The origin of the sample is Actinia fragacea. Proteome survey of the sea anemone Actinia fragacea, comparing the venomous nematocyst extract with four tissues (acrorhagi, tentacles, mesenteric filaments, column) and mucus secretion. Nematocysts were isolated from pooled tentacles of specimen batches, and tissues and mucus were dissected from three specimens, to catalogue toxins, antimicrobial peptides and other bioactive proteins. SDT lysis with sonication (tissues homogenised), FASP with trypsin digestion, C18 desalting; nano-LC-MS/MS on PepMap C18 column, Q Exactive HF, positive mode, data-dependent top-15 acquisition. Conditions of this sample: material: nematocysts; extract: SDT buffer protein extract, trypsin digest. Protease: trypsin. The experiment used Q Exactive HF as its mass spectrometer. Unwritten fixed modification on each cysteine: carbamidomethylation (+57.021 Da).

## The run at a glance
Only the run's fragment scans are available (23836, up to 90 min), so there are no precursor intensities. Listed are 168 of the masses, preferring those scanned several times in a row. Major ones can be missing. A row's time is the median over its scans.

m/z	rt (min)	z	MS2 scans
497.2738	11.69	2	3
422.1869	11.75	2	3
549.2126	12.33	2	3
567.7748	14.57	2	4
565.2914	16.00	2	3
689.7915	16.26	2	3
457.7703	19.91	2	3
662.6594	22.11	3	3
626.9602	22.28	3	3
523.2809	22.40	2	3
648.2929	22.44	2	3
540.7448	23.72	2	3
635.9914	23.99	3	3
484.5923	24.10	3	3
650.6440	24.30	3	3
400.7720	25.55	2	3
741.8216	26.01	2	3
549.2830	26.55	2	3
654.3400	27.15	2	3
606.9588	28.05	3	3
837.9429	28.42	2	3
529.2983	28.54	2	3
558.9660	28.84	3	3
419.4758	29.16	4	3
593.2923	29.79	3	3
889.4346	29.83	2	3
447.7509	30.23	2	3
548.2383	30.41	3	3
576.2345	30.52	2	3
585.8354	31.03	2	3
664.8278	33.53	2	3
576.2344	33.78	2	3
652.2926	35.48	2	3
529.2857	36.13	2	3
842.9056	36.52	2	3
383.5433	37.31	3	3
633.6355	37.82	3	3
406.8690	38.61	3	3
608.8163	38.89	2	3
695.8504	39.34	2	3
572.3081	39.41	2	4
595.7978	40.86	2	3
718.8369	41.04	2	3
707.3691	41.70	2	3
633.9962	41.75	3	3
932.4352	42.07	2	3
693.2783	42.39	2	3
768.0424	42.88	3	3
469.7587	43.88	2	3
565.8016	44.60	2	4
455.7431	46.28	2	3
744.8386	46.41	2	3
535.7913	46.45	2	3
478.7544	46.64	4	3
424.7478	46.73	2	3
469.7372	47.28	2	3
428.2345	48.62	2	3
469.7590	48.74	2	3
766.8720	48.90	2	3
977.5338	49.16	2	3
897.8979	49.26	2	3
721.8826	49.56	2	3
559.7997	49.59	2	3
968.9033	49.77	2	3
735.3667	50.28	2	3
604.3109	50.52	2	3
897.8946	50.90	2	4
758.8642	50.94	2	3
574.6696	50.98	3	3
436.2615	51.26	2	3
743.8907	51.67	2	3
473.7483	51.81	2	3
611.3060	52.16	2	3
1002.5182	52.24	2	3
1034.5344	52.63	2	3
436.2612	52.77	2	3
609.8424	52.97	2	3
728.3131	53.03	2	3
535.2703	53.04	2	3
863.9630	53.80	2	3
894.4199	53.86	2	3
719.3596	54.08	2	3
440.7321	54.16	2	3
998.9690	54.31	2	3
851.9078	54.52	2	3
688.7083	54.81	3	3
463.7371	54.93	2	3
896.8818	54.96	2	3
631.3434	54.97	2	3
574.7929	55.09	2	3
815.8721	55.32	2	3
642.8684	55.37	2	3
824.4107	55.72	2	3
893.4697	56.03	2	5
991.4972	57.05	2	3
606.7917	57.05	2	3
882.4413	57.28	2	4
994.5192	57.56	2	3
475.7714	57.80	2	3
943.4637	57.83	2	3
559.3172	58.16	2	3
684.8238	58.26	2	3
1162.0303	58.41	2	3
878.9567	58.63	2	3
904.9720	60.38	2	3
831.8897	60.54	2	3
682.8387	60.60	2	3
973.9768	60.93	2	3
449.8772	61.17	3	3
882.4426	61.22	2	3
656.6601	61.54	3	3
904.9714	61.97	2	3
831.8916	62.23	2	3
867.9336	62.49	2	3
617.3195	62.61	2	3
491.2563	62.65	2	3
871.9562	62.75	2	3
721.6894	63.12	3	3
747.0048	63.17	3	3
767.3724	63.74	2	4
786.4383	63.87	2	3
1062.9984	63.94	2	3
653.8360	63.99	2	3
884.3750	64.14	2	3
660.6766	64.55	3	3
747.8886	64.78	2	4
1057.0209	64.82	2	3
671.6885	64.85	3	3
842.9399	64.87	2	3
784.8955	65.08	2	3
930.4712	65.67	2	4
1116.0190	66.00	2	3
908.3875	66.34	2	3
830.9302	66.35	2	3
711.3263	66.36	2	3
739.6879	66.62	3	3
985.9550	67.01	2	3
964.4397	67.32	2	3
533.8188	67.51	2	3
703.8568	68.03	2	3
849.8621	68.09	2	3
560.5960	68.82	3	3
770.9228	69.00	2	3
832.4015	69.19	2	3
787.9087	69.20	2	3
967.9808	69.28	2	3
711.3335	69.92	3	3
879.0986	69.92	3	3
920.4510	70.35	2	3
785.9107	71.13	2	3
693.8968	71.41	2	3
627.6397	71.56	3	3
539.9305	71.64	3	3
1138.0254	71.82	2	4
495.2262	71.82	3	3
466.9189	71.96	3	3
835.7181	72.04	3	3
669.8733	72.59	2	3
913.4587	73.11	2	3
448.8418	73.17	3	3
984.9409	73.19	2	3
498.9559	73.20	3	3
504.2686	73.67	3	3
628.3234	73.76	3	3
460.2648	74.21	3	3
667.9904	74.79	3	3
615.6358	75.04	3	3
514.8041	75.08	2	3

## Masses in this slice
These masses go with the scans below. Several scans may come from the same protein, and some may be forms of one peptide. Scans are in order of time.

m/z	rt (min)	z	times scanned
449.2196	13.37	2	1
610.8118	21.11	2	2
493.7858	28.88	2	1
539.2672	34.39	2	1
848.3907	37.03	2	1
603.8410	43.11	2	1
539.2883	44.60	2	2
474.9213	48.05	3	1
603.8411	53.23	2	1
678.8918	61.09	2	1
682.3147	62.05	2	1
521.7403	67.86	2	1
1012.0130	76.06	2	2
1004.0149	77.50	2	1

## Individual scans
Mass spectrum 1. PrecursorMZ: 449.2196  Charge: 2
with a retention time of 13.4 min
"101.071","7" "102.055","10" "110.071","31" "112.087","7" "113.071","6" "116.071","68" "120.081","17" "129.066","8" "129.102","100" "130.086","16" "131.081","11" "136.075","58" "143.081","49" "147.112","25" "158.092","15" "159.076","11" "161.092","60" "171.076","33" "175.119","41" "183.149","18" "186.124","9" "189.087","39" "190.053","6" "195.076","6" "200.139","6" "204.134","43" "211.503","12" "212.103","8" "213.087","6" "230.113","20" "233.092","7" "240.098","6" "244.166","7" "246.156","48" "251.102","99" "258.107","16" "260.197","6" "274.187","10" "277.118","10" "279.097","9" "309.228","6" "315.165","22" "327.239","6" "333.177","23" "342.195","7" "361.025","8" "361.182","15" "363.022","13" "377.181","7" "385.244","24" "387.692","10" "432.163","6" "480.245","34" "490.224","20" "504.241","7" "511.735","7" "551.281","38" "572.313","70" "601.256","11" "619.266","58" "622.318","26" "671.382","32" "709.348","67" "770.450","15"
Peptide call: STSAAFEGK (0.99)
Fragment annotation: 102.055 is imm(E), 120.081 is imm(F), 129.102 is y1-H2O, 130.086 is y1-NH3, 147.112 is y1, 161.092 is a2, 171.076 is b2-H2O, 186.124 is y2-H2O, 189.087 is b2, 204.134 is y2, 212.103 is int SAA-H2O, 230.113 is int SAA, 258.107 is b3-H2O, 315.165 is y3-H2O, 333.177 is y3, 377.181 is int SAAF, 480.245 is y4, 551.281 is y5, 622.318 is y6, 709.348 is y7
Probable second peptide in the scan: KVVPSVNR (2+, m/z 449.78): 175.119 is y1, 327.239 is b3, 572.313 is y5, 671.382 is y6, 770.450 is y7

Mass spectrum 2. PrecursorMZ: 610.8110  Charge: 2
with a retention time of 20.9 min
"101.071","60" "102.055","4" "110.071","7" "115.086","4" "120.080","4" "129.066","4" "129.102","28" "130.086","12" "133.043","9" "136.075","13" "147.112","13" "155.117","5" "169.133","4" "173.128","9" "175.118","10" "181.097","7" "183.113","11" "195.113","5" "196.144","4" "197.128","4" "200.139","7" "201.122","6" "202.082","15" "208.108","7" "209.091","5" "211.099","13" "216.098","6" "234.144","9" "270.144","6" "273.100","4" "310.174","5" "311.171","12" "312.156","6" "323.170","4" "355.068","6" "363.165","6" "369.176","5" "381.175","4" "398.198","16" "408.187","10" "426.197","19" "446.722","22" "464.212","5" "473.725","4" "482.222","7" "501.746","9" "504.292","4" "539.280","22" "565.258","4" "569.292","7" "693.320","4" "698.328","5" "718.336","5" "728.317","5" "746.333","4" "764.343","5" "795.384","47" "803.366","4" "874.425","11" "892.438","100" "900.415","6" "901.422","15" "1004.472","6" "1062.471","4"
Peptide call: LSQPPEGTTYK (0.99)
Fragment annotation: 101.071 is imm(Q), 102.055 is imm(E), 129.102 is y1-H2O, 130.086 is y1-NH3, 136.075 is imm(Y), 147.112 is y1, 173.128 is a2, 183.113 is b2-H2O, 195.113 is int PP, 201.122 is b2, 216.098 is int SQ, 310.174 is y2, 311.171 is b3-H2O, 312.156 is b3-NH3, 323.170 is int QPP, 381.175 is int PPEG, 398.198 is y7++, 446.722 is y8++, 482.222 is int PPEGT, 501.746 is y9-H2O++, 569.292 is y5, 698.328 is y6, 795.384 is y7, 874.425 is y8-H2O, 892.438 is y8

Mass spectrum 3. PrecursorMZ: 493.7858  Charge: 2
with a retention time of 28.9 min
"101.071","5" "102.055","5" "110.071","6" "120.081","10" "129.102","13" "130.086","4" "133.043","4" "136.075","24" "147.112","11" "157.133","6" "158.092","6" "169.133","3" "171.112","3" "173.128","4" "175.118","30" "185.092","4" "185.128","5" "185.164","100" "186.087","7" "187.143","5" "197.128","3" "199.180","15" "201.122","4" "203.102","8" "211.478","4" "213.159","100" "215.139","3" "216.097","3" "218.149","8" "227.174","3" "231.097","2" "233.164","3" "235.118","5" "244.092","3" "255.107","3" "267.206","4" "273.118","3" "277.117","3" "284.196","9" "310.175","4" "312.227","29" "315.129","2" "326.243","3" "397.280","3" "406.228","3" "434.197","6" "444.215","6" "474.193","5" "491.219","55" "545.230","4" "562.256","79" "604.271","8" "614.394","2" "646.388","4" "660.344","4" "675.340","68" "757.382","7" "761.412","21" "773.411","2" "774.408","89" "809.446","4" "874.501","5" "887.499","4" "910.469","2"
Peptide call: VIVLAGGSDR (0.99)
Fragment annotation: 157.133 is int LA-CO, 158.092 is y1-NH3, 175.118 is y1, 185.128 is int LA, 185.164 is a2, 186.087 is int AGG, 213.159 is b2, 273.118 is y2-NH3, 284.196 is int VLA, 312.227 is b3, 326.243 is int IVL, 397.280 is int IVLA, 434.197 is y4, 474.193 is y5-NH3, 491.219 is y5, 545.230 is y6-NH3, 562.256 is y6, 675.340 is y7, 757.382 is y8-NH3, 774.408 is y8, 887.499 is y9

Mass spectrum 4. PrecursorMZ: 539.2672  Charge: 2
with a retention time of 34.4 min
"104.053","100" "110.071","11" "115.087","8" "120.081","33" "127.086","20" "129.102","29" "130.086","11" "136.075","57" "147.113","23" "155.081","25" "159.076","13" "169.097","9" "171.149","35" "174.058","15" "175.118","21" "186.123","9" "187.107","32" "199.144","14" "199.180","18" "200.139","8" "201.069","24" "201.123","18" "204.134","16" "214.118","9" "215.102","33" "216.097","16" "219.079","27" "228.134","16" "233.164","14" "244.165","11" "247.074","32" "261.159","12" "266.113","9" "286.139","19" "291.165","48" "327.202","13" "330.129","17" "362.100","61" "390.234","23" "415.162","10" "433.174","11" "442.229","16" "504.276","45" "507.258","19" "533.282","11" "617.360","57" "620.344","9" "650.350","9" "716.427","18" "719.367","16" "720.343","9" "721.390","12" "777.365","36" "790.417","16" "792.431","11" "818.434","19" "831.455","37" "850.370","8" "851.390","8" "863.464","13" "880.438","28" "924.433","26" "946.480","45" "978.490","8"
Peptide call: MDDVINVSGK (0.99)
Fragment annotation: 104.053 is imm(M), 129.102 is y1-H2O, 130.086 is y1-NH3, 147.113 is y1, 186.123 is y2-H2O, 187.107 is y2-NH3, 200.139 is int IN-CO, 204.134 is y2, 214.118 is int NV, 215.102 is int DV, 219.079 is a2, 228.134 is int IN, 247.074 is b2, 291.165 is y3, 327.202 is int VIN, 330.129 is int DDV, 362.100 is b3, 390.234 is y4, 442.229 is int DVIN, 504.276 is y5, 617.360 is y6, 716.427 is y7, 831.455 is y8, 946.480 is y9

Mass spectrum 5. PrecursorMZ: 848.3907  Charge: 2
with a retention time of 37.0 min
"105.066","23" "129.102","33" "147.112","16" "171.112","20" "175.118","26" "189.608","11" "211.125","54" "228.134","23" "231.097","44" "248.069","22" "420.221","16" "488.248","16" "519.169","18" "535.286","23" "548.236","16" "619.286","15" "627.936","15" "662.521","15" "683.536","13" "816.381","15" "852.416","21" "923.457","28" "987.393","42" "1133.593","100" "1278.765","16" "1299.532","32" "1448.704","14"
Peptide call: SCSGGNPLAEQTGVYR (0.90)
Fragment annotation: 175.118 is y1, 248.069 is b2, 420.221 is y3-NH3, 852.416 is y7, 923.457 is y8, 1133.593 is y10, 1448.704 is y14

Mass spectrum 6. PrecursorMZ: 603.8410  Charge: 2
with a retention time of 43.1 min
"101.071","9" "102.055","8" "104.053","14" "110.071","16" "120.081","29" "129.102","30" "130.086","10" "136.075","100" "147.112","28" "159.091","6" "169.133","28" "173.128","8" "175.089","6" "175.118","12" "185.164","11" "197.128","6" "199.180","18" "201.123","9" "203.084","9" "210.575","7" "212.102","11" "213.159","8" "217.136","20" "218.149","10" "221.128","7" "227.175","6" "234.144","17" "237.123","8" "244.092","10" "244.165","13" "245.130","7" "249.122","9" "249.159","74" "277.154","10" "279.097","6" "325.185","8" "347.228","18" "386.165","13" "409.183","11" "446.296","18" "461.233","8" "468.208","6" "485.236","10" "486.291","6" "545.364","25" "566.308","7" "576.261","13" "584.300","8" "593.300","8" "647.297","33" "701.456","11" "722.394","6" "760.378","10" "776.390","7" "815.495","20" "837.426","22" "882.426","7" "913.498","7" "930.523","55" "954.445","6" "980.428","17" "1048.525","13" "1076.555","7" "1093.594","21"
Peptide call: IYDNGVVVLSK (0.99)
Fragment annotation: 129.102 is y1-H2O, 130.086 is y1-NH3, 136.075 is imm(Y), 147.112 is y1, 173.128 is int LS-CO, 185.164 is int VL-CO, 201.123 is int LS, 213.159 is int VL, 234.144 is y2, 249.159 is a2, 277.154 is b2, 279.097 is int YD, 347.228 is y3, 386.165 is int DNGV, 446.296 is y4, 545.364 is y5, 701.456 is y7, 815.495 is y8, 913.498 is y9-NH3, 930.523 is y9, 1076.555 is y10-NH3, 1093.594 is y10

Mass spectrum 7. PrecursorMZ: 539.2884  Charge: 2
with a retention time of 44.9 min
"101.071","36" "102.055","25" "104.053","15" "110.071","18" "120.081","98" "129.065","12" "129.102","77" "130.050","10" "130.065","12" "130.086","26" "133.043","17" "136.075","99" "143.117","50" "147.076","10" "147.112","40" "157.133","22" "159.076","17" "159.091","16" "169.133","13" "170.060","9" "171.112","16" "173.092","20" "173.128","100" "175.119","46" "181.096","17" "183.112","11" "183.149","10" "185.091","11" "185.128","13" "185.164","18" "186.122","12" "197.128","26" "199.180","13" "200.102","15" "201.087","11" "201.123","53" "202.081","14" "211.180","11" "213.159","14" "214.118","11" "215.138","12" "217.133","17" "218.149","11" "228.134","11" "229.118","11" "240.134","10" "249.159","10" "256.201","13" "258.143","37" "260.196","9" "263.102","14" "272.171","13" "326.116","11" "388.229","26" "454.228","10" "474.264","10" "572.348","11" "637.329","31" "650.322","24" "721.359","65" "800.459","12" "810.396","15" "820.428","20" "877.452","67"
Peptide call: SLGVAFDNVR (0.99)
Fragment annotation: 120.081 is imm(F), 173.128 is a2, 175.119 is y1, 183.112 is b2-H2O, 201.123 is b2, 228.134 is int GVA, 240.134 is b3-H2O, 258.143 is b3, 388.229 is y3, 650.322 is y5, 721.359 is y6, 820.428 is y7, 877.452 is y8

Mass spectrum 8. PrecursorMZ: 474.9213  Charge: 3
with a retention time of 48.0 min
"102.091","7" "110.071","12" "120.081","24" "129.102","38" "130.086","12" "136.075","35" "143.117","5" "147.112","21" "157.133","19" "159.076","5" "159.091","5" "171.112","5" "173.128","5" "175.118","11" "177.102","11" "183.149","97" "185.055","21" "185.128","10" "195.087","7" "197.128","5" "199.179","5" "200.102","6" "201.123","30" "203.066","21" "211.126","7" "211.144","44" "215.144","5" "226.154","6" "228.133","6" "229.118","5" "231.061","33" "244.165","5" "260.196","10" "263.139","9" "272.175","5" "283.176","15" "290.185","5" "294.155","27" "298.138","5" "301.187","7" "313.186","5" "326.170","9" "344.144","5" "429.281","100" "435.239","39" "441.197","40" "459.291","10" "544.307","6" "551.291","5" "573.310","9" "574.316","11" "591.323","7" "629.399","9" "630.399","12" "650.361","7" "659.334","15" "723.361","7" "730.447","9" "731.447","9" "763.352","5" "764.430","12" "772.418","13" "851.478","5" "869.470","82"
Peptide call: DDLPLPLDDPGKK (0.99)
Fragment annotation: 129.102 is y1-H2O, 130.086 is y1-NH3, 147.112 is y1, 203.066 is a2, 215.144 is y4++, 231.061 is b2, 283.176 is int PGK, 326.170 is int DLP, 344.144 is b3, 429.281 is y4, 435.239 is y8++, 441.197 is b4, 544.307 is y5, 659.334 is y6, 772.418 is y7, 869.470 is y8

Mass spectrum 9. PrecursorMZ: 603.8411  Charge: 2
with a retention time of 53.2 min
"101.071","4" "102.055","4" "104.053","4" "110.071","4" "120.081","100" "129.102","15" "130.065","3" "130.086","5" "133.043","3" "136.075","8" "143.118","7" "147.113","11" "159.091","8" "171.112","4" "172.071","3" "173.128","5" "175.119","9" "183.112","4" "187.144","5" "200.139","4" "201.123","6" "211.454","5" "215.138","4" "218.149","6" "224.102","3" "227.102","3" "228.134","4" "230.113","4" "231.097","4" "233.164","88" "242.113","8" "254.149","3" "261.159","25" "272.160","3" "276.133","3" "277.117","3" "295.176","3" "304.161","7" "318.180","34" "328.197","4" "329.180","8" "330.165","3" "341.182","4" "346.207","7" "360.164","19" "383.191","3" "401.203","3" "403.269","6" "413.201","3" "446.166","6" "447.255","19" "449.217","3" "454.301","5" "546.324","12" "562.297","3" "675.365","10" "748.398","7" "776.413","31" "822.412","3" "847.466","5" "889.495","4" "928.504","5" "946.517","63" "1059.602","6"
Peptide call: FLGLTEVTQAK (0.99)
Fragment annotation: 101.071 is imm(Q), 102.055 is imm(E), 120.081 is imm(F), 129.102 is y1-H2O, 130.086 is y1-NH3, 143.118 is int LG-CO, 147.113 is y1, 171.112 is int LG, 187.144 is int LT-CO, 200.139 is y2-H2O, 201.123 is y2-NH3, 215.138 is int LT, 218.149 is y2, 230.113 is int TQ, 231.097 is int TE, 233.164 is a2, 254.149 is int GLT-H2O, 261.159 is b2, 272.160 is int GLT, 318.180 is b3, 328.197 is y3-H2O, 329.180 is y3-NH3, 330.165 is int TEV, 346.207 is y3, 401.203 is int GLTE, 447.255 is y4, 546.324 is y5, 675.365 is y6, 776.413 is y7, 889.495 is y8, 928.504 is y9-H2O, 946.517 is y9, 1059.602 is y10

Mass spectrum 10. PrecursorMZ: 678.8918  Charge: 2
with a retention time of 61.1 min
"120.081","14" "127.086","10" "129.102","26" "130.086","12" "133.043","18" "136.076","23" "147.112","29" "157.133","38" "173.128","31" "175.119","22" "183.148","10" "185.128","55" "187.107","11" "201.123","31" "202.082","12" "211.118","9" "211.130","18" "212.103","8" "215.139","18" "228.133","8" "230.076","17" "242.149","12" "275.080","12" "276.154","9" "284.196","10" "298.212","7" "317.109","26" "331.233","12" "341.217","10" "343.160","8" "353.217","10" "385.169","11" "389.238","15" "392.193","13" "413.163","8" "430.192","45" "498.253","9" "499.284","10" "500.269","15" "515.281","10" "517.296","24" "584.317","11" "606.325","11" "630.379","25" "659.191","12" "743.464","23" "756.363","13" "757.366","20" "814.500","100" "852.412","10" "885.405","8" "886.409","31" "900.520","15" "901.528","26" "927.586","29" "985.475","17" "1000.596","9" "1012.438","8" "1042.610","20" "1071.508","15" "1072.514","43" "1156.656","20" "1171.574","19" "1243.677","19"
Peptide call: LSNDIALLQLEK (0.99)
Fragment annotation: 129.102 is y1-H2O, 130.086 is y1-NH3, 147.112 is y1, 173.128 is a2, 201.123 is b2, 276.154 is y2, 298.212 is int IAL, 317.109 is int SND, 343.160 is int NDI, 389.238 is y3, 413.163 is b4-NH3, 430.192 is b4, 499.284 is y4-H2O, 500.269 is y4-NH3, 517.296 is y4, 630.379 is y5, 743.464 is y6, 814.500 is y7, 927.586 is y8, 1042.610 is y9, 1156.656 is y10, 1243.677 is y11
Probable second peptide in the scan: AIVSVEGDYFVR (2+, m/z 677.85): 175.119 is y1, 185.128 is b2, 284.196 is b3, 584.317 is y4, 756.363 is y6, 885.405 is y7, 1071.508 is y9

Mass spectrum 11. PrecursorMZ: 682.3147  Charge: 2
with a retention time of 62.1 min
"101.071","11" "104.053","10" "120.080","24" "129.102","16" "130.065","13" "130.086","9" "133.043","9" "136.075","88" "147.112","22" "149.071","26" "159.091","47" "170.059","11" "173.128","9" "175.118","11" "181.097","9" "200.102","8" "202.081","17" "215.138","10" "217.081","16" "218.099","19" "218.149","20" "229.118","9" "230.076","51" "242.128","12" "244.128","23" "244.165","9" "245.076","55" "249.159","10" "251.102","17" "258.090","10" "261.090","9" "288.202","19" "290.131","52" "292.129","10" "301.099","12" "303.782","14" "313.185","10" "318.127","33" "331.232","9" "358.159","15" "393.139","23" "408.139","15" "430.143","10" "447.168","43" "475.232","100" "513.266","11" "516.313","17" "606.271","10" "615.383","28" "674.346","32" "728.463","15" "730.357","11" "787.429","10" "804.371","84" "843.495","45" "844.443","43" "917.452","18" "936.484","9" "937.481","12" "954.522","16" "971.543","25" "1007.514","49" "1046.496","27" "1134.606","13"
Peptide call: WMELPTMPCAK (0.99)
Fragment annotation: 104.053 is imm(M), 129.102 is y1-H2O, 130.086 is y1-NH3, 133.043 is imm(C(cam)), 147.112 is y1, 159.091 is imm(W), 218.149 is y2, 290.131 is a2, 318.127 is b2, 447.168 is b3, 475.232 is y4, 606.271 is y5, 804.371 is y7, 917.452 is y8, 1046.496 is y9
Probable second peptide in the scan: NDYQDIVNAIAK (2+, m/z 682.35): 230.076 is b2, 331.232 is y3, 393.139 is b3, 516.313 is y5, 615.383 is y6, 728.463 is y7, 843.495 is y8, 971.543 is y9, 1134.606 is y10

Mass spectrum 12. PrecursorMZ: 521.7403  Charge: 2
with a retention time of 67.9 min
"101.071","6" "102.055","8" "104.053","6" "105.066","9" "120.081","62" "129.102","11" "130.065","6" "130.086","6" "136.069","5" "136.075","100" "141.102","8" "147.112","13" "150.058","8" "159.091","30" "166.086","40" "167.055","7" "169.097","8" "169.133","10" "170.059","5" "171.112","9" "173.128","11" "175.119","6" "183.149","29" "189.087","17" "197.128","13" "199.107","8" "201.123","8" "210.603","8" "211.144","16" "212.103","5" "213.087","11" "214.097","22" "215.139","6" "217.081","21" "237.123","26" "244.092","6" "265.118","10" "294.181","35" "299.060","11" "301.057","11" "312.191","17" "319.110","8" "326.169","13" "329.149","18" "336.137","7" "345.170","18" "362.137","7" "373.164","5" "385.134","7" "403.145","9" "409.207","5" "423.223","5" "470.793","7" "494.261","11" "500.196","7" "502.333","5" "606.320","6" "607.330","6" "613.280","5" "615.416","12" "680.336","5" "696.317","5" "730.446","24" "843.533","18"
Peptide call: SEADPITYF (0.99)
Fragment annotation: 102.055 is imm(E), 120.081 is imm(F), 136.075 is imm(Y), 166.086 is y1, 189.087 is a2, 217.081 is b2, 294.181 is int PIT-H2O, 312.191 is int PIT, 326.169 is int DPI, 329.149 is y2, 385.134 is b4-H2O, 403.145 is b4, 500.196 is b5, 613.280 is b6, 696.317 is b7-H2O

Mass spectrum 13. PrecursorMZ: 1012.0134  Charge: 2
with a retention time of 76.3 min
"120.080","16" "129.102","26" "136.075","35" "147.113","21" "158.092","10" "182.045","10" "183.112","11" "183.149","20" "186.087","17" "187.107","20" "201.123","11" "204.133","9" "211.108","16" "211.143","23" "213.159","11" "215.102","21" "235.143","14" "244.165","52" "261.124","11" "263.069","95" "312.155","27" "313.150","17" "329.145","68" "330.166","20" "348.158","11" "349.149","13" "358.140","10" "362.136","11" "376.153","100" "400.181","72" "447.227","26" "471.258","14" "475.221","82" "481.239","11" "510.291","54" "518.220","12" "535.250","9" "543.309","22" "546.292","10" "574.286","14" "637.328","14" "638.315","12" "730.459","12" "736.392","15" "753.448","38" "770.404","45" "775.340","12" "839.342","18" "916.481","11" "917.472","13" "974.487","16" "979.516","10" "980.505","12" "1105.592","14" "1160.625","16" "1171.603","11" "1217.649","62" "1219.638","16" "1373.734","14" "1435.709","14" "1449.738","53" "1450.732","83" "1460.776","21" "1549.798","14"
Peptide call: DM[Oxidation]IVVPEMIGSVVGVYNGK (0.99)
Fragment annotation: 129.102 is y1-H2O, 136.075 is imm(Y), 147.113 is y1, 187.107 is y2-NH3, 204.133 is y2, 263.069 is b2, 312.155 is b3-CH4SO, 348.158 is a3, 358.140 is b3-H2O, 376.153 is b3, 447.227 is a4, 475.221 is b4, 481.239 is y4, 510.291 is b5-CH4SO, 546.292 is a5, 574.286 is b5, 637.328 is y6, 736.392 is y7, 979.516 is y10, 980.505 is b9-CH4SO, 1449.738 is y14, 1450.732 is y14 isotope

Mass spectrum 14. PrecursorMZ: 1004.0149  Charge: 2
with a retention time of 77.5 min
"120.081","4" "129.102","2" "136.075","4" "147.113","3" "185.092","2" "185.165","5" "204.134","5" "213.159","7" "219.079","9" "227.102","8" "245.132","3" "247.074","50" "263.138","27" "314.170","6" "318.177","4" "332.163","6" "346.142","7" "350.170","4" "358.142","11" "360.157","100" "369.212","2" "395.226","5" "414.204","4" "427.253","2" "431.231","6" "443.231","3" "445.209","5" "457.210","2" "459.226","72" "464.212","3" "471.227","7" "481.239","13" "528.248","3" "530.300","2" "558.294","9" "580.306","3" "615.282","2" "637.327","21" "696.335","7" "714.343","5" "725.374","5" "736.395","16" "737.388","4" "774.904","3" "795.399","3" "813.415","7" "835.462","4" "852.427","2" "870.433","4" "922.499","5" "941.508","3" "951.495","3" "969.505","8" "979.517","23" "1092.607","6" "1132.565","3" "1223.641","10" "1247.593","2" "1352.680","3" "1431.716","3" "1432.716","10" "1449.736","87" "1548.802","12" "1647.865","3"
Compared with scan 13, this peptide measures about 16.00 Da lighter. The peaks in common include that scan's y1, y2, y4, y6, y7, y10 and y14. Shifted by that mass: that scan's b2 to 247.074, b3 to 360.157, b4 to 459.226, b5 to 558.294.
Peptide call: DMIVVPEMIGSVVGVYNGK (0.99)
Fragment annotation: 129.102 is y1-H2O, 136.075 is imm(Y), 147.113 is y1, 185.165 is int IV-CO, 204.134 is y2, 213.159 is int IV, 219.079 is a2, 227.102 is int PE, 245.132 is int MI, 247.074 is b2, 263.138 is int VY, 318.177 is y3, 332.163 is a3, 358.142 is int PEM, 360.157 is b3, 431.231 is a4, 457.210 is int VPEM, 459.226 is b4, 464.212 is y4-NH3, 471.227 is int PEMI, 481.239 is y4, 528.248 is int PEMIG, 530.300 is a5, 558.294 is b5, 580.306 is y5, 615.282 is int PEMIGS, 637.327 is y6, 725.374 is y14++, 736.395 is y7, 774.904 is y15++, 835.462 is y8, 922.499 is y9, 979.517 is y10, 1092.607 is y11, 1223.641 is y12, 1352.680 is y13, 1431.716 is y14-H2O, 1432.716 is y14-NH3, 1449.736 is y14, 1548.802 is y15, 1647.865 is y16

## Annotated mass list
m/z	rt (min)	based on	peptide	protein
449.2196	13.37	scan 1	STSAAFEGK	UPF0577 protein KIAA1324-like (A0A6P8HVN7)
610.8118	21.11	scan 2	LSQPPEGTTYK	Ubiquitin-conjugating enzyme E2 variant 1-like (A0A6P8I8M2)
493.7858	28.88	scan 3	VIVLAGGSDR	Kelch domain-containing protein 8A-like isoform X1 (A0A6P8IXW4)
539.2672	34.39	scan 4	MDDVINVSGK	Acetyl-coenzyme A synthetase (A0A6P8H1G6)
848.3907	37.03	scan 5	SCSGGNPLAEQTGVYR	RING-type E3 ubiquitin transferase (A0A6P8IC37)
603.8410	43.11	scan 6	IYDNGVVVLSK	LOW QUALITY PROTEIN: MAM and LDL-receptor class A domain-containing protein 2-like (A0A6P8HPJ0)
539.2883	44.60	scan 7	SLGVAFDNVR	RING-type E3 ubiquitin transferase (A0A6P8IC37)
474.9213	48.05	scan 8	DDLPLPLDDPGKK	LOW QUALITY PROTEIN: MAM and LDL-receptor class A domain-containing protein 2-like (A0A6P8HPJ0)
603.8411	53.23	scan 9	FLGLTEVTQAK	PTB domain-containing engulfment adapter protein 1-like (A0A6P8HV28)
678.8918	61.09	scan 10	LSNDIALLQLEK	LOW QUALITY PROTEIN: MAM and LDL-receptor class A domain-containing protein 2-like (A0A6P8HPJ0)
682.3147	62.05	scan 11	WMELPTMPCAK	Kelch domain-containing protein 8A-like isoform X1 (A0A6P8IXW4)
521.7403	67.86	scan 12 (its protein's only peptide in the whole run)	SEADPITYF	Cystatin-B-like (A0A6P8HAV4) (rests on one peptide)
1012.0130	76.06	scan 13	DM[Oxidation]IVVPEMIGSVVGVYNGK	40S ribosomal protein S15 (A0A6P8IK54)
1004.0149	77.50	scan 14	DMIVVPEMIGSVVGVYNGK	40S ribosomal protein S15 (A0A6P8IK54)

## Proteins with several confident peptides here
- Scans 3 and 11: 2 peptides of Kelch domain-containing protein 8A-like isoform X1 (LOC116306075, A0A6P8IXW4, Actinia tenebrosa). These scans cover residues 76-85 and 245-255 of its 315 residues.
- Scans 5 and 7: 2 peptides of RING-type E3 ubiquitin transferase (LOC116298235, A0A6P8IC37, Actinia tenebrosa). These scans cover residues 188-197 and 310-325 of its 1173 residues.
- Scans 6, 8 and 10: 3 peptides of LOW QUALITY PROTEIN: MAM and LDL-receptor class A domain-containing protein 2-like (LOC116291549, A0A6P8HPJ0, Actinia tenebrosa). These scans cover residues 85-96, 534-546 and 1050-1060 of its 1138 residues.